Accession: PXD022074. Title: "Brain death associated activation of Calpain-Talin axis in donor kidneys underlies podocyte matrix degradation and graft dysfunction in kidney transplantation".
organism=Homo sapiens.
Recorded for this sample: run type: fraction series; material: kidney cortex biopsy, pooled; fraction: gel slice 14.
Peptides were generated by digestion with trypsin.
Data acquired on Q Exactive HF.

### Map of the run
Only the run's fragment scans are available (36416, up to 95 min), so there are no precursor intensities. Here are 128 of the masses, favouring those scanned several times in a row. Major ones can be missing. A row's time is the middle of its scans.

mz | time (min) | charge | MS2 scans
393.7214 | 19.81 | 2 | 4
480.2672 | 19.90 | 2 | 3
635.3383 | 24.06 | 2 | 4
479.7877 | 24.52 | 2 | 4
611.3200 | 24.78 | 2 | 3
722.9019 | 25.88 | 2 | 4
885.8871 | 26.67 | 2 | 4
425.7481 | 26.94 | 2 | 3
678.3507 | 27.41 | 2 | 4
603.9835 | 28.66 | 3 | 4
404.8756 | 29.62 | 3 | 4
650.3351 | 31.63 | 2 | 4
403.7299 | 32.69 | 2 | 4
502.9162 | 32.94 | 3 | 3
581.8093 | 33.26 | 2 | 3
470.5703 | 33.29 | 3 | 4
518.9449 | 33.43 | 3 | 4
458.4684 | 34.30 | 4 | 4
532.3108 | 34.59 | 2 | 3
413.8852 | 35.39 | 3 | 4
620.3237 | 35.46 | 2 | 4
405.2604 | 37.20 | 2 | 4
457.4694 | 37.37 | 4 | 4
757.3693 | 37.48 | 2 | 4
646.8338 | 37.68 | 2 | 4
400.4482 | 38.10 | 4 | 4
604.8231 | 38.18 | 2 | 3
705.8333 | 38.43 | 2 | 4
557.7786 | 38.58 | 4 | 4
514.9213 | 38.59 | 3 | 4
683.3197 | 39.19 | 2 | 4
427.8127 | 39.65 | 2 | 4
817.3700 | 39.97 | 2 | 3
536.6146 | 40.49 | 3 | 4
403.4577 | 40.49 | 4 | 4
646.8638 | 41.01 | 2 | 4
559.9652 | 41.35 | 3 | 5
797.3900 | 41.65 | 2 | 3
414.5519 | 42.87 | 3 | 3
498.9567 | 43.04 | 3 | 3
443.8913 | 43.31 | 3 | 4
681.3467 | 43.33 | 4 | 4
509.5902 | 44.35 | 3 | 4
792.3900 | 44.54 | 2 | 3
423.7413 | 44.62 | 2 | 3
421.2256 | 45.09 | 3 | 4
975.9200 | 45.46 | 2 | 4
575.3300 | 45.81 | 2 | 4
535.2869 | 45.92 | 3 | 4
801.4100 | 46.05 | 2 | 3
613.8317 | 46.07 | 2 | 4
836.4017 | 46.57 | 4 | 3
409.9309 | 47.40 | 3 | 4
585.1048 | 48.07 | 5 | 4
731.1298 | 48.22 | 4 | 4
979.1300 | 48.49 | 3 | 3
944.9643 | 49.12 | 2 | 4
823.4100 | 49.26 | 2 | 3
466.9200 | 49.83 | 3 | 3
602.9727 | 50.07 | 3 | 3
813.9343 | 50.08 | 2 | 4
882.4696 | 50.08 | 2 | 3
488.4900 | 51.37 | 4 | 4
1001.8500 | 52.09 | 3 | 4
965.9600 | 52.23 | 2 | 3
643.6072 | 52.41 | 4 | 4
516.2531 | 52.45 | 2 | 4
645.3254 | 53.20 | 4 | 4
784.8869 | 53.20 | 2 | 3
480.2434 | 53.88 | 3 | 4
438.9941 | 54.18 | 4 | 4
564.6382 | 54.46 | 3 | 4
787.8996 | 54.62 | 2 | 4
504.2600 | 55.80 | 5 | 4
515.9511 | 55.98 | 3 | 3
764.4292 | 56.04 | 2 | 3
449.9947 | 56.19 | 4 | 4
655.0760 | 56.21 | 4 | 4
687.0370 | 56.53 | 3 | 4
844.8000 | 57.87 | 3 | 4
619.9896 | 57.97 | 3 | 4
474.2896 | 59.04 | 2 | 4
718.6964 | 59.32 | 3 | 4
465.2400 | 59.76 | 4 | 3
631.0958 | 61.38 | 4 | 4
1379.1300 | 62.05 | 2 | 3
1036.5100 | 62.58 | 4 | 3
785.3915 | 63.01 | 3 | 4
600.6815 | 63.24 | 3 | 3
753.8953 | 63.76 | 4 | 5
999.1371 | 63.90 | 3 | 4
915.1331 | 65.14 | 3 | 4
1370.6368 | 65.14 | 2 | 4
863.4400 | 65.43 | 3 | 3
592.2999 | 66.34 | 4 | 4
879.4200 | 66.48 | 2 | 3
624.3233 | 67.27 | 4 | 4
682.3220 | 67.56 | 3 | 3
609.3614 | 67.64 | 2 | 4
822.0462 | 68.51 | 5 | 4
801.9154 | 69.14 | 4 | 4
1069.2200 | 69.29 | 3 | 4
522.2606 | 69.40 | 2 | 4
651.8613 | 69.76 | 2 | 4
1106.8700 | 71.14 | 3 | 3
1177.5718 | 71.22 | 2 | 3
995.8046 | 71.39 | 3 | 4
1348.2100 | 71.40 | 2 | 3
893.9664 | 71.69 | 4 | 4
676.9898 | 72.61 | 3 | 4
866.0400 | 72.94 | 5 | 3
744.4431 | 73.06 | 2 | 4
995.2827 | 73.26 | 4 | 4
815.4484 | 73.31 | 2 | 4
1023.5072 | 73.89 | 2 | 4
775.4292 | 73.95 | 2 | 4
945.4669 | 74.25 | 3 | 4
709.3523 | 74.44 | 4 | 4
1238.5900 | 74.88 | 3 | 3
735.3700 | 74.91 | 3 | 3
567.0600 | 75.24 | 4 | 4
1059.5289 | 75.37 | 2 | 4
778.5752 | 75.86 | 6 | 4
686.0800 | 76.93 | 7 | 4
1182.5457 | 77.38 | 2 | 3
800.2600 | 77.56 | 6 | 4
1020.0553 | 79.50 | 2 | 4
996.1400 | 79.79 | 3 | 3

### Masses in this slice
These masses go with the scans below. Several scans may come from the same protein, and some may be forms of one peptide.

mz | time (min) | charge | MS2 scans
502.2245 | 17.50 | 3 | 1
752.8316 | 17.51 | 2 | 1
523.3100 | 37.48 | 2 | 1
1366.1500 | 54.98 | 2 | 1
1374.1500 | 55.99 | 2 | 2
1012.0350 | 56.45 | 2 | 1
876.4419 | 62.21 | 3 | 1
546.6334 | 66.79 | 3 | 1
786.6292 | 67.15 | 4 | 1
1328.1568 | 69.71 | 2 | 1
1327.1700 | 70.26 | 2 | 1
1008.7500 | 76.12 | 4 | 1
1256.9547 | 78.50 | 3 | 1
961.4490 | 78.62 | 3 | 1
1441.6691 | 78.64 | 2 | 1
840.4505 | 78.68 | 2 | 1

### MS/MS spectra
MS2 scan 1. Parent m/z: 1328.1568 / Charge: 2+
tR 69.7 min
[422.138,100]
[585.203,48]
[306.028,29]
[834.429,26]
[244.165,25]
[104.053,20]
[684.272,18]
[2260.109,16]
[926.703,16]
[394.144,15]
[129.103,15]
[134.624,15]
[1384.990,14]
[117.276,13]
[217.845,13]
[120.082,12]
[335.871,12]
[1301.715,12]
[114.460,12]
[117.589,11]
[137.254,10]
Suggested sequence: (+27.99)-DFMYVSQDPKDQLLLGPTYATPK
Reliability: 40%
Source protein: Trifunctional enzyme subunit beta, mitochondrial (HADHB, P55084), if the peptide is right
Peak assignments:
422.138: b3
585.203: b4
834.429: y8
244.165: y2
104.053: immonium M
684.272: b5
394.144: a3
129.103: y1-H2O
120.082: immonium F

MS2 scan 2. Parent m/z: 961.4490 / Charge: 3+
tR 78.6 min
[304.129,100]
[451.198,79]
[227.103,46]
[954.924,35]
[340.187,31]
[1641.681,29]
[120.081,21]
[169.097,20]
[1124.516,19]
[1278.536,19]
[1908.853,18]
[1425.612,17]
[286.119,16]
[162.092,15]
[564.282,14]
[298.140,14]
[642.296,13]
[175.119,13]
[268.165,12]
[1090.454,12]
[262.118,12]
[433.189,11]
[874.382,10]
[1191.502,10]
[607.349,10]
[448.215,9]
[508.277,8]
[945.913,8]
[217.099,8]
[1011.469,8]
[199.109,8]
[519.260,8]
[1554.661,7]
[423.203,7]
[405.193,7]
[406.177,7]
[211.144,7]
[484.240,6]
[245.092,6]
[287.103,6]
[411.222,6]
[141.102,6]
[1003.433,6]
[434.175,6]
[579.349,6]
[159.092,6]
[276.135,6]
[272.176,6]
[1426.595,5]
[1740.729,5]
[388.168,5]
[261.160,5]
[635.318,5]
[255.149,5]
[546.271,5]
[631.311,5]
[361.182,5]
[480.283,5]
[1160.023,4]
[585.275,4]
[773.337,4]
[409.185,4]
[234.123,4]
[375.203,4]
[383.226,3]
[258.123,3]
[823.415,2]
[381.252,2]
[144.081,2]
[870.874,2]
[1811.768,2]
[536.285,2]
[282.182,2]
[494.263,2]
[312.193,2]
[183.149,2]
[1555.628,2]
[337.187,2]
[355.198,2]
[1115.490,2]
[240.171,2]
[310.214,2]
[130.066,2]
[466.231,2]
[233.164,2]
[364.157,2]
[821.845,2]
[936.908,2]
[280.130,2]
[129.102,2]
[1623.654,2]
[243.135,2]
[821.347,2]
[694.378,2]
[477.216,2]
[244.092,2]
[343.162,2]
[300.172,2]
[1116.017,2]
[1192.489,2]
Suggested sequence: (+42.01)-FNFLAPELPAVSEFSTSETMGHSADR
Reliability: 75%
Source protein: Trifunctional enzyme subunit beta, mitochondrial (HADHB, P55084), if the peptide is right
Peak assignments:
304.129: b2
451.198: b3
227.103: internal-PE
954.924: y18^2+
340.187: internal-PEL
1641.681: y15
120.081: immonium F
169.097: internal-AP
1124.516: y21^2+
1278.536: y12
1908.853: y18
1425.612: y13
286.119: b2-H2O
162.092: a1
564.282: b4
298.140: internal-APE
642.296: y6
175.119: y1
268.165: internal-PAV
1090.454: y10
262.118: internal-NF
433.189: b3-H2O
874.382: y8
1191.502: y11
607.349: internal-PELPAV
448.215: y4
508.277: internal-PELPA
945.913: y18-H2O^2+
1011.469: y19^2+
199.109: internal-PE-CO
1554.661: y14
423.203: a3
211.144: internal-LP
484.240: internal-PAVSE
287.103: b2-NH3
411.222: internal-LAPE
141.102: internal-AP-CO
1003.433: y9
434.175: b3-NH3
276.135: a2
1740.729: y16
261.160: internal-FL
635.318: b5
546.271: b4-H2O
631.311: internal-PAVSEF
361.182: y3
1160.023: y22^2+
585.275: y5
773.337: y7
234.123: internal-NF-CO
375.203: internal-NFL
381.252: internal-LPAV
870.874: y16^2+
1811.768: y17
536.285: a4
282.182: internal-LAP
183.149: internal-LP-CO
355.198: internal-PAVS
1115.490: y21-H2O^2+
233.164: internal-FL-CO
821.845: y15^2+ iso1
280.130: internal-APE-H2O
1623.654: y15-H2O
243.135: internal-EL
821.347: y15^2+
1116.017: y21-NH3^2+

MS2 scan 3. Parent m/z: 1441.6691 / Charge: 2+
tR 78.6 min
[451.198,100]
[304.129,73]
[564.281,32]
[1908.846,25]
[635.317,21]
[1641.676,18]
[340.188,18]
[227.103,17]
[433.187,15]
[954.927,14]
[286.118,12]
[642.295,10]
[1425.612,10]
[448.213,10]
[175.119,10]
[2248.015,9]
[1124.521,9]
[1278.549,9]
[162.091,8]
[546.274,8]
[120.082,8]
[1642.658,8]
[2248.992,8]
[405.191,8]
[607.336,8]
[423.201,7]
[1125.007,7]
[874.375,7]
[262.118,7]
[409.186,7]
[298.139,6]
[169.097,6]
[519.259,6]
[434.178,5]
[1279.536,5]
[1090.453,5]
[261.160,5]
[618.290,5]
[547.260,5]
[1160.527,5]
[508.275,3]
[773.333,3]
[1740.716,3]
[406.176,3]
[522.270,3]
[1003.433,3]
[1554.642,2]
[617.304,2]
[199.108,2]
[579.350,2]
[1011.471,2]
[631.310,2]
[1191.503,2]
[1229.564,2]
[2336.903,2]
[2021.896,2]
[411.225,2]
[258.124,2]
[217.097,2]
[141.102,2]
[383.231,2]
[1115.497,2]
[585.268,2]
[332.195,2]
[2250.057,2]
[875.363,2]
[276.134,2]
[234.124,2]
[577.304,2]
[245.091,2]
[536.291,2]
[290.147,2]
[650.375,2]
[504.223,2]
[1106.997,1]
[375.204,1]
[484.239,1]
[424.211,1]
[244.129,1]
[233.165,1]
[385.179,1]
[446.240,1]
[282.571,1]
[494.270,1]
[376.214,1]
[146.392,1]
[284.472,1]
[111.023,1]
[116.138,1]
Suggested sequence: (+42.01)-FNFLAPELPAVSEFSTSETMGHSADR
Reliability: 80%
Source protein: Trifunctional enzyme subunit beta, mitochondrial (HADHB, P55084), if the peptide is right
Peak assignments:
451.198: b3
304.129: b2
564.281: b4
1908.846: y18
635.317: b5
1641.676: y15
340.188: internal-PEL
227.103: internal-PE
433.187: b3-H2O
954.927: y18^2+
286.118: b2-H2O
642.295: y6
1425.612: y13
448.213: y4
175.119: y1
2248.015: y21
1124.521: y21^2+
1278.549: y12
162.091: a1
546.274: b4-H2O
120.082: immonium F
423.201: a3
874.375: y8
262.118: internal-NF
298.139: internal-APE
169.097: internal-AP
434.178: b3-NH3
1090.453: y10
261.160: internal-FL
618.290: b5-NH3
547.260: b4-NH3
508.275: internal-PELPA
773.333: y7
1740.716: y16
1003.433: y9
1554.642: y14
617.304: b5-H2O
199.108: internal-PE-CO
1011.471: y19^2+
631.310: internal-PAVSEF
1191.503: y11
2021.896: y19
411.225: internal-LAPE
141.102: internal-AP-CO
1115.497: y21-H2O^2+
585.268: y5
332.195: internal-FLA
276.134: a2
234.124: internal-NF-CO
290.147: y2
375.204: internal-NFL
484.239: internal-PAVSE
233.165: internal-FL-CO
446.240: internal-NFLA

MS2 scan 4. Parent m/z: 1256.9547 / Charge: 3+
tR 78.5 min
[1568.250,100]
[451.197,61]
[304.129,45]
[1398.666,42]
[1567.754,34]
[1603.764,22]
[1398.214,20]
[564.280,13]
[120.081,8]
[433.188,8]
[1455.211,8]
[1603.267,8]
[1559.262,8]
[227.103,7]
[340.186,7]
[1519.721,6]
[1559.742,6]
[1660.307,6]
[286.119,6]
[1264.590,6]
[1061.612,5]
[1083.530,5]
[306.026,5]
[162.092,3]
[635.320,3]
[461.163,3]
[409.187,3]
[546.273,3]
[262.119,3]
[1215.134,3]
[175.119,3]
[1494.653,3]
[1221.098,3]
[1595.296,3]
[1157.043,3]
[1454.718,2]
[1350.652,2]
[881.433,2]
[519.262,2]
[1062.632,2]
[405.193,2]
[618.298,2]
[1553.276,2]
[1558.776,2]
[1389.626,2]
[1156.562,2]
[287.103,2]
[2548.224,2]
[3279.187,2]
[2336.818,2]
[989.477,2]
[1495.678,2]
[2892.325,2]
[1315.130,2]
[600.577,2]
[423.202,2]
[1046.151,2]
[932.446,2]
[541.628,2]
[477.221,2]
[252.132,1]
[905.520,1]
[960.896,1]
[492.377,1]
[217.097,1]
Suggested sequence: (+42.01)-FNFLAPELPAVSEFSTSETMGHSADRLAAAFAVSR
Reliability: 30%
Source protein: Trifunctional enzyme subunit beta, mitochondrial (HADHB, P55084), if the peptide is right
Peak assignments:
1568.250: y30^2+ iso1
451.197: b3
304.129: b2
1567.754: y30^2+
1603.764: y31^2+ iso1
564.280: b4
120.081: immonium F
433.188: b3-H2O
1455.211: y28^2+ iso1
1603.267: y31^2+
1559.262: y30-NH3^2+
227.103: internal-PE
340.186: internal-PEL
1660.307: b31-H2O^2+
286.119: b2-H2O
1264.590: y24^2+
1061.612: y10
162.092: a1
635.320: b5
546.273: b4-H2O
262.119: internal-NF
175.119: y1
1221.098: y23^2+
1454.718: y28^2+
618.298: b5-NH3
1558.776: y30-H2O^2+
1156.562: y22^2+
287.103: b2-NH3
423.202: a3
905.520: y9

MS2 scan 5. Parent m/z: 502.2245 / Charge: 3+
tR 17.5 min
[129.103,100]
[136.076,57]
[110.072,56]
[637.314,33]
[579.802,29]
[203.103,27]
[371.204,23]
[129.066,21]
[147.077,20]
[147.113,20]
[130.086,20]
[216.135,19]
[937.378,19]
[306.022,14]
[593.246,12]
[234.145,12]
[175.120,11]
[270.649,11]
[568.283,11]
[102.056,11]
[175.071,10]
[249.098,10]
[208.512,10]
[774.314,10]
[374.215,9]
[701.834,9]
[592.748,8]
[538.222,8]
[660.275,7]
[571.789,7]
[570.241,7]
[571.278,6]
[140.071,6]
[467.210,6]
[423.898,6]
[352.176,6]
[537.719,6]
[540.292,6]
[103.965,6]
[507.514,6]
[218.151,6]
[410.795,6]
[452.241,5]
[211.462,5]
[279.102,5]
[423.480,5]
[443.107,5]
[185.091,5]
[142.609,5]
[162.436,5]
Suggested sequence: SSKQHYNC(+57.02)EHSK
Reliability: 99%
Source protein: Serpin H1 (SERPINH1, P50454)
Peak assignments:
129.103: y1-H2O
136.076: immonium Y
110.072: immonium H
371.204: y3
147.077: a2
147.113: y1
130.086: y1-NH3
216.135: y2-H2O
937.378: y7
593.246: y9-NH3^2+
234.145: y2
568.283: b5
102.056: immonium E
175.071: b2
774.314: y6
592.748: y9-H2O^2+
538.222: y8^2+ iso1
660.275: y5
537.719: y8^2+
540.292: a5

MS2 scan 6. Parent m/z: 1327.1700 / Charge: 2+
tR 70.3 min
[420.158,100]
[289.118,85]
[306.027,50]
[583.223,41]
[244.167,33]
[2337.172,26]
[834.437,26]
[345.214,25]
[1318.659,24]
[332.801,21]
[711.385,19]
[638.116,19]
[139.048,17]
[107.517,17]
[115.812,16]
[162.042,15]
Suggested sequence: (+26.02)-DFMYVSQDPKDQLLLGPTYATPK
Reliability: 40%
Source protein: Trifunctional enzyme subunit beta, mitochondrial (HADHB, P55084), if the peptide is right
Peak assignments:
420.158: b3
289.118: b2
583.223: b4
244.167: y2
834.437: y8
345.214: y3
1318.659: p-NH3^2+

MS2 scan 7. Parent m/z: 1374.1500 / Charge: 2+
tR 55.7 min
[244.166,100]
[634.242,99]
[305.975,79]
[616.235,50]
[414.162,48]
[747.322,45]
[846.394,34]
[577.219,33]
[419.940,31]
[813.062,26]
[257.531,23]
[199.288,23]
Suggested sequence: (+42.01)-EGGQYGLVAAC(+57.02)AAGGQGHAMIVEAYPK
Reliability: 40%
Source protein: Trifunctional enzyme subunit beta, mitochondrial (HADHB, P55084), if the peptide is right
Peak assignments:
244.166: y2
634.242: b6
616.235: b6-H2O
414.162: b4
747.322: b7
846.394: b8
577.219: b5

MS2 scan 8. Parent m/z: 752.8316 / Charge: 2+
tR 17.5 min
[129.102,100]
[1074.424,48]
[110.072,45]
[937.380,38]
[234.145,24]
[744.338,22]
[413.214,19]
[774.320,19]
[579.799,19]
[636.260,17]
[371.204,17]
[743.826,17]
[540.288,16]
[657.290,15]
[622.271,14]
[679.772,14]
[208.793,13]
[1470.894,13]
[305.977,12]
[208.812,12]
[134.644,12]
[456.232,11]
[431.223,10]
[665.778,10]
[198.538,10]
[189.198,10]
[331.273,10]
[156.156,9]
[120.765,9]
The same neutral mass as scan 5, in a different charge state and at about the same time. Recurring here: that scan's y2, y3, y6 and y7.
Suggested sequence: SSKQHYNC(+57.02)EHSK
Reliability: 99%
Source protein: Serpin H1 (SERPINH1, P50454)
Peak assignments:
129.102: y1-H2O
1074.424: y8
110.072: immonium H
937.380: y7
234.145: y2
413.214: b4-H2O
774.320: y6
636.260: b10^2+
371.204: y3
743.826: p-H2O^2+
657.290: y10-NH3^2+
679.772: b11^2+
431.223: b4

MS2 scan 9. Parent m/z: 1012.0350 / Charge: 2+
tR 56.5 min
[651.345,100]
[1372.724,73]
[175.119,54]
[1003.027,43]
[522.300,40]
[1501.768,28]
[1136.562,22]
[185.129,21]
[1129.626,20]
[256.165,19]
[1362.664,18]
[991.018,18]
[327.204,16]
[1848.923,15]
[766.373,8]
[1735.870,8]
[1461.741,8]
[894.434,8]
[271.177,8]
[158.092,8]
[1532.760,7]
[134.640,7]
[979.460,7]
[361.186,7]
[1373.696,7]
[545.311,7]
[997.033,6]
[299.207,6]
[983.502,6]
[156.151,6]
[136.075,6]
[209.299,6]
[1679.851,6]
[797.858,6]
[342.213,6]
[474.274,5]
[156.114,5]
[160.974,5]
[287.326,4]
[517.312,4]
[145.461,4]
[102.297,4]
Suggested sequence: LAAAFAVSRLEQDEYALR
Reliability: 99%
Source protein: Trifunctional enzyme subunit beta, mitochondrial (HADHB, P55084)
Peak assignments:
651.345: y5
1372.724: b13
175.119: y1
1003.027: p-H2O^2+
522.300: y4
1501.768: b14
1136.562: y9
185.129: b2
1129.626: b11
256.165: b3
1362.664: y11-NH3
327.204: b4
766.373: y6
1735.870: b16
1461.741: y12-NH3
894.434: y7
271.177: y2-NH3
158.092: y1-NH3
1532.760: y13-NH3
361.186: internal-AAAF
545.311: b6
299.207: a4
136.075: immonium Y
1679.851: y14-NH3
342.213: y3-NH3
474.274: b5
517.312: a6

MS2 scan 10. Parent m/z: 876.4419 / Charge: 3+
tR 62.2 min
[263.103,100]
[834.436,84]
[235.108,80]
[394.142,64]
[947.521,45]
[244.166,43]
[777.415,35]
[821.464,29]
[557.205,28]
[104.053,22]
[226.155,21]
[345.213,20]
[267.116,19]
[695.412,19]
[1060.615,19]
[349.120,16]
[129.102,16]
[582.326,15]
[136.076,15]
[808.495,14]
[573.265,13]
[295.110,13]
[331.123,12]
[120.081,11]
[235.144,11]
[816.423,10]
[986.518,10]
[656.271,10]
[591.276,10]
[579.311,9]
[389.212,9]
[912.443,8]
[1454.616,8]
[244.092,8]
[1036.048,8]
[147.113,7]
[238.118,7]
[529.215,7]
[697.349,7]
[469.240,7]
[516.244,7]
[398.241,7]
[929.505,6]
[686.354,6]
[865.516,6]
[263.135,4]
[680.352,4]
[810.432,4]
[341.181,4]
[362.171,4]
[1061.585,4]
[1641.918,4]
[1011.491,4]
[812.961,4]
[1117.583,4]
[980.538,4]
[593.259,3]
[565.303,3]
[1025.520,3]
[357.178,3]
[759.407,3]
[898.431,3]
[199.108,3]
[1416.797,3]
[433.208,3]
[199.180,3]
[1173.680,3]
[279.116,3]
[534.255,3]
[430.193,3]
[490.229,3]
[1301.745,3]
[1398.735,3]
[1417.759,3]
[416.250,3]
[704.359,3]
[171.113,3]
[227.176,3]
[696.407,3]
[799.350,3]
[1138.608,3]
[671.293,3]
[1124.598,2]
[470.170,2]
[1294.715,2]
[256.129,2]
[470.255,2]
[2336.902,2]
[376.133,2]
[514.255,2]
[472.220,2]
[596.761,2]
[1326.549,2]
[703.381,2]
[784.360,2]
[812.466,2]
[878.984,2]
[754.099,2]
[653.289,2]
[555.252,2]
Suggested sequence: DFMYVSQDPKDQLLLGPTYATPK
Reliability: 99%
Source protein: Trifunctional enzyme subunit beta, mitochondrial (HADHB, P55084)
Peak assignments:
263.103: b2
834.436: y8
235.108: a2
394.142: b3
947.521: y9
244.166: y2
777.415: y7
821.464: y15^2+
557.205: b4
104.053: immonium M
226.155: y2-H2O
345.213: y3
267.116: internal-MY-CO
695.412: internal-PKDQLL
1060.615: y10
129.102: y1-H2O
582.326: internal-PKDQL
136.076: immonium Y
295.110: internal-MY
331.123: internal-SQD
120.081: immonium F
816.423: y8-H2O
986.518: y18^2+
656.271: b5
579.311: y5
389.212: y7^2+
1454.616: b12
244.092: internal-QD
1036.048: y19^2+
147.113: y1
238.118: internal-GPT-H2O
529.215: a4
469.240: internal-QDPK
398.241: y4-H2O
929.505: y9-H2O
680.352: y6
341.181: internal-DPK
362.171: internal-PTY
1641.918: y15
812.961: y15-NH3^2+
1117.583: y20^2+
357.178: internal-DQL
759.407: y7-H2O
199.108: internal-PT
1416.797: y13
433.208: internal-PTYA
199.180: internal-LL-CO
1173.680: y11
279.116: internal-FM
534.255: internal-PTYAT
430.193: internal-VSQD
1301.745: y12
1398.735: y13-H2O
416.250: y4
171.113: internal-LG
227.176: internal-LL
256.129: internal-GPT
376.133: b3-H2O
1326.549: b11
784.360: b13^2+
812.466: y15-H2O^2+
878.984: y16^2+

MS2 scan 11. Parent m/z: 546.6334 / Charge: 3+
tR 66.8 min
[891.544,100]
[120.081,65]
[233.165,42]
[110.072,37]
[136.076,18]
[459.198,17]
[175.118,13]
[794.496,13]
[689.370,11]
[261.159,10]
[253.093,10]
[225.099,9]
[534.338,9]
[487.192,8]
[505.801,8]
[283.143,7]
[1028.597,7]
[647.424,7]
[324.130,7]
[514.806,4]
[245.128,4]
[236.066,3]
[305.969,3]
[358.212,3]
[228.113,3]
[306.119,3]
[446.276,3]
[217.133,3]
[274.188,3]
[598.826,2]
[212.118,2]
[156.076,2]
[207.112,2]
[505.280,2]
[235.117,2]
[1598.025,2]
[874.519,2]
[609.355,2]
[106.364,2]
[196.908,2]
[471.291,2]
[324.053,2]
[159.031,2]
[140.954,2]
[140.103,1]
Suggested sequence: LFYADHPFIFLVR
Reliability: 99%
Source protein: Serpin H1 (SERPINH1, P50454)
Peak assignments:
891.544: y7
120.081: immonium F
233.165: a2
110.072: immonium H
136.076: immonium Y
175.118: y1
794.496: y6
689.370: y11^2+
261.159: b2
253.093: internal-DH
225.099: internal-DH-CO
534.338: y4
487.192: internal-YADH
1028.597: y8
647.424: y5
324.130: internal-ADH
514.806: y8^2+
245.128: internal-PF
358.212: internal-PFI
446.276: y7^2+
217.133: internal-PF-CO
274.188: y2
598.826: y10-H2O^2+
505.280: internal-PFIF
235.117: internal-HP
874.519: y7-NH3

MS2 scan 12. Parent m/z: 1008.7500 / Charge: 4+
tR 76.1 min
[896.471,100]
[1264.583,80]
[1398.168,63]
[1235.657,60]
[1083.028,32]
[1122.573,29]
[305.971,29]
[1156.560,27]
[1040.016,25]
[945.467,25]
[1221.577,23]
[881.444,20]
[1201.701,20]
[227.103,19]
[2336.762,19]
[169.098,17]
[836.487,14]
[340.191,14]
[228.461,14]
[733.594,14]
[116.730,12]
Suggested sequence: FRFNFLAPELPAVSEFSTSETMGHSADRLAAAFAVSR isolated at M+2
Reliability: 60%
Source protein: Trifunctional enzyme subunit beta, mitochondrial (HADHB, P55084), if the peptide is right
Peak assignments:
896.471: b7
1264.583: y24^2+
1398.168: y27^2+
1235.657: b10
1083.028: y21^2+
1122.573: b9
1156.560: y22^2+
945.467: y18^2+
227.103: internal-PE
169.098: internal-AP

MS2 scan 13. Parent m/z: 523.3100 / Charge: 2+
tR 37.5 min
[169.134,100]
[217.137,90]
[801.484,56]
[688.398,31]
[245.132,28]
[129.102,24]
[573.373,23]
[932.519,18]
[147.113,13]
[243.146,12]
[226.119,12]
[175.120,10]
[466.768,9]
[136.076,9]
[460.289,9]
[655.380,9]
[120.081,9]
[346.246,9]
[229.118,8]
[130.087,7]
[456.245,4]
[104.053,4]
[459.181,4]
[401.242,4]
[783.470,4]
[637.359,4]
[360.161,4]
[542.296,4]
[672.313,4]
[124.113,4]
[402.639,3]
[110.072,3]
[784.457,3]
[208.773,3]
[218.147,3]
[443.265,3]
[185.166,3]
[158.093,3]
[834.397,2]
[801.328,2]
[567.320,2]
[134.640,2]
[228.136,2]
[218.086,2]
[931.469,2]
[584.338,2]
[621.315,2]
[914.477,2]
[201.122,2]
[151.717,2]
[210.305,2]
Suggested sequence: LMLDLNKAK
Reliability: 99%
Source protein: Trifunctional enzyme subunit beta, mitochondrial (HADHB, P55084)
Peak assignments:
217.137: a2
801.484: y7
688.398: y6
245.132: b2
129.102: y1-H2O
573.373: y5
932.519: y8
147.113: y1
243.146: internal-NK
466.768: y8^2+
460.289: y4
346.246: y3
229.118: internal-LD
130.087: y1-NH3
456.245: internal-LDLN
104.053: immonium M
401.242: y7^2+
783.470: y7-H2O
360.161: internal-MLD
784.457: y7-NH3
218.147: y2
443.265: y4-NH3
228.136: internal-LN
201.122: y2-NH3

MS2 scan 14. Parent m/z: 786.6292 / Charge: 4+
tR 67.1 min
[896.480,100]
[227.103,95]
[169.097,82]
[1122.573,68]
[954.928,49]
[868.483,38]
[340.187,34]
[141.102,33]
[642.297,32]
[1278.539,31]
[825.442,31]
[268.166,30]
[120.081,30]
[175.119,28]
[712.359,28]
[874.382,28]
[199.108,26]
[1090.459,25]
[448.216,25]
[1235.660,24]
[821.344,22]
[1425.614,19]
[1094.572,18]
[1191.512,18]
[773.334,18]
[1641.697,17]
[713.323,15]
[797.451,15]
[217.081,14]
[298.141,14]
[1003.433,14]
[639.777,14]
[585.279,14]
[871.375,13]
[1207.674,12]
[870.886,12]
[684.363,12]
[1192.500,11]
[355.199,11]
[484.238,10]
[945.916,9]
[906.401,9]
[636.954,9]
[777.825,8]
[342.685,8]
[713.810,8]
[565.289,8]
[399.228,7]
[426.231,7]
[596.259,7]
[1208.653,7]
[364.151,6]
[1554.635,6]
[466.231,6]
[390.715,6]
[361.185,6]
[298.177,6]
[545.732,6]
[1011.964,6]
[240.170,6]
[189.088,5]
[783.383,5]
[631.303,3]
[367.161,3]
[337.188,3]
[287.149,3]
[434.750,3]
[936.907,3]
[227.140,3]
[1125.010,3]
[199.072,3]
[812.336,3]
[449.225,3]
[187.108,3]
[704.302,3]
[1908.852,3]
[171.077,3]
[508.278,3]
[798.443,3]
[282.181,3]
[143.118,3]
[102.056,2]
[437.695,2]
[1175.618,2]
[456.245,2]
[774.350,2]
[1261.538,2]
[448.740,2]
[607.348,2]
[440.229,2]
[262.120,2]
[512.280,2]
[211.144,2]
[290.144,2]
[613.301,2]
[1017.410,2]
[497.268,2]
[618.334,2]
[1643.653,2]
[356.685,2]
Suggested sequence: FRFNFLAPELPAVSEFSTSETMGHSADR
Reliability: 99%
Source protein: Trifunctional enzyme subunit beta, mitochondrial (HADHB, P55084)
Peak assignments:
896.480: b7
227.103: internal-PE
169.097: internal-AP
1122.573: b9
954.928: y18^2+
868.483: a7
340.187: internal-PEL
141.102: internal-AP-CO
642.297: y6
1278.539: y12
825.442: b6
268.166: internal-PAV
120.081: immonium F
175.119: y1
712.359: b5
874.382: y8
199.108: internal-PE-CO
1090.459: y10
448.216: y4
1235.660: b10
821.344: y15^2+
1425.614: y13
1191.512: y11
773.334: y7
1641.697: y15
797.451: a6
217.081: internal-SE
298.141: internal-APE
1003.433: y9
639.777: y12^2+
585.279: y5
870.886: y16^2+
684.363: a5
355.199: internal-PAVS
484.238: internal-PAVSE
945.916: y18-H2O^2+
906.401: y17^2+
636.954: y18^3+
777.825: y14^2+
565.289: b4
596.259: y11^2+
364.151: y10^3+
1554.635: y14
361.185: y3
545.732: y10^2+
189.088: internal-ST
287.149: b2-NH3
199.072: internal-SE-H2O
812.336: y15-H2O^2+
187.108: internal-VS
704.302: y13-H2O^2+
1908.852: y18
171.077: internal-ST-H2O
508.278: internal-PELPA
282.181: internal-LAP
102.056: immonium E
437.695: y8^2+
448.740: b7^2+
607.348: internal-PELPAV
440.229: b7-NH3^2+
262.120: internal-FN
211.144: internal-LP
290.144: y2
497.268: b8^2+
618.334: b10^2+
356.685: b5^2+

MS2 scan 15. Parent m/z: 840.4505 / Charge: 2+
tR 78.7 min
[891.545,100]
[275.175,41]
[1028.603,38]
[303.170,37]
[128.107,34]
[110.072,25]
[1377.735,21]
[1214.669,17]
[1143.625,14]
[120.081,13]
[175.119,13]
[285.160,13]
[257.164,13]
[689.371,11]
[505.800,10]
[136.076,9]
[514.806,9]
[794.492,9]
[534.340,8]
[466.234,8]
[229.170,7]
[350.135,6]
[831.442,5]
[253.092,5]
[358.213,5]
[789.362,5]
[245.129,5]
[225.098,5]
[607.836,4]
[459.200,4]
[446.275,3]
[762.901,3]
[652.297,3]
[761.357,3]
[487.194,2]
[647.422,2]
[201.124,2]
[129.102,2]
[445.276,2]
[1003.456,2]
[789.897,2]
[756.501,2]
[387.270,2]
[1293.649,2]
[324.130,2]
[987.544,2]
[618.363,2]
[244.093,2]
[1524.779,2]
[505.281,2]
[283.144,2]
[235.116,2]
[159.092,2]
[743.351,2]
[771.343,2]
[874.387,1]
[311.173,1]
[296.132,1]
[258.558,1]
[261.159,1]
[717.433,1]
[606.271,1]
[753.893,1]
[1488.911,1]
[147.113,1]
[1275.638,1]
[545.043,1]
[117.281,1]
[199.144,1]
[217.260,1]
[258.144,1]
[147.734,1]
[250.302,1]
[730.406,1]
Relative to scan 11, this peptide measures about 42.01 Da heavier. The peaks in common include that scan's y4, y5, y6, y7, y7^2+, y8, y8^2+ and y11^2+. Shifted by that mass: scan 11's b2 to 303.170.
Suggested sequence: (+42.01)-LFYADHPFIFLVR
Reliability: 85%
Source protein: Serpin H1 (SERPINH1, P50454)
Peak assignments:
891.545: y7
275.175: a2
1028.603: y8
303.170: b2
128.107: a1
110.072: immonium H
1377.735: y11
1214.669: y10
1143.625: y9
120.081: immonium F
175.119: y1
285.160: b2-H2O
257.164: y2-NH3
689.371: y11^2+
136.076: immonium Y
514.806: y8^2+
794.492: y6
534.340: y4
466.234: b3
350.135: internal-YAD
831.442: p-H2O^2+
253.092: internal-DH
358.213: internal-PFI
789.362: b6
245.129: internal-PF
225.098: internal-DH-CO
607.836: y10^2+
446.275: y7^2+
762.901: y12^2+
652.297: b5
761.357: a6
487.194: internal-YADH
647.422: y5
387.270: y3
324.130: internal-ADH
618.363: internal-PFIFL
505.281: internal-PFIF
771.343: b6-H2O
261.159: internal-FI
717.433: internal-PFIFLV
753.893: y12-H2O^2+

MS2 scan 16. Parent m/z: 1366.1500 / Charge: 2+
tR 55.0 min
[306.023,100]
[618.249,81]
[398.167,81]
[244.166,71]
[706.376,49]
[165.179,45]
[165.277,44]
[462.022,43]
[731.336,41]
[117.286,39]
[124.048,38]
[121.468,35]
Suggested sequence: (+26.02)-EGGQYGLVAAC(+57.02)AAGGQGHAMIVEAYPK
Reliability: 40%
Source protein: Trifunctional enzyme subunit beta, mitochondrial (HADHB, P55084), if the peptide is right
Peak assignments:
618.249: b6
398.167: b4
244.166: y2
706.376: y6
731.336: b7

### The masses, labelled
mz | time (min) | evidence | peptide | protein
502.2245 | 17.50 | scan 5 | SSKQHYNC(+57.02)EHSK | SERPINH1
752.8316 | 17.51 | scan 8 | SSKQHYNC(+57.02)EHSK | SERPINH1
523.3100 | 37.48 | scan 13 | LMLDLNKAK | HADHB
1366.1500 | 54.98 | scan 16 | (+26.02)-EGGQYGLVAAC(+57.02)AAGGQGHAMIVEAYPK (only a guess) | HADHB, if the peptide is right
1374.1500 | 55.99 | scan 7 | (+42.01)-EGGQYGLVAAC(+57.02)AAGGQGHAMIVEAYPK (only a guess) | HADHB, if the peptide is right
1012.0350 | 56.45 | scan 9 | LAAAFAVSRLEQDEYALR | HADHB
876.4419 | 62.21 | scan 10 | DFMYVSQDPKDQLLLGPTYATPK | HADHB
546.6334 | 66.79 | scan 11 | LFYADHPFIFLVR | SERPINH1
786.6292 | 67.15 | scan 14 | FRFNFLAPELPAVSEFSTSETMGHSADR | HADHB
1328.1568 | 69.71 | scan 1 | (+27.99)-DFMYVSQDPKDQLLLGPTYATPK (only a guess) | HADHB, if the peptide is right
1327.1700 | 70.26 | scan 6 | (+26.02)-DFMYVSQDPKDQLLLGPTYATPK (only a guess) | HADHB, if the peptide is right
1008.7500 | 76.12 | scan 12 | FRFNFLAPELPAVSEFSTSETMGHSADRLAAAFAVSR isolated at M+2 (uncertain) | HADHB, if the peptide is right
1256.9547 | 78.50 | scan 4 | (+42.01)-FNFLAPELPAVSEFSTSETMGHSADRLAAAFAVSR (only a guess) | HADHB, if the peptide is right
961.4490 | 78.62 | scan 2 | (+42.01)-FNFLAPELPAVSEFSTSETMGHSADR (uncertain) | HADHB, if the peptide is right
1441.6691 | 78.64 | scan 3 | (+42.01)-FNFLAPELPAVSEFSTSETMGHSADR (uncertain) | HADHB, if the peptide is right
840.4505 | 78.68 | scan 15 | (+42.01)-LFYADHPFIFLVR | SERPINH1

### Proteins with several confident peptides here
- Scans 5, 8, 11 and 15: 2 peptides of Serpin H1 (SERPINH1, P50454). These scans cover residues 149-160 and 381-393 of its 418 residues.
- Scans 9, 10, 13 and 14: 4 peptides of Trifunctional enzyme subunit beta, mitochondrial (HADHB, P55084). These scans cover residues 182-190, 202-247 and 339-361 of its 474 residues. Scans 1, 2, 3, 4, 6, 7, 12 and 16 may belong here too.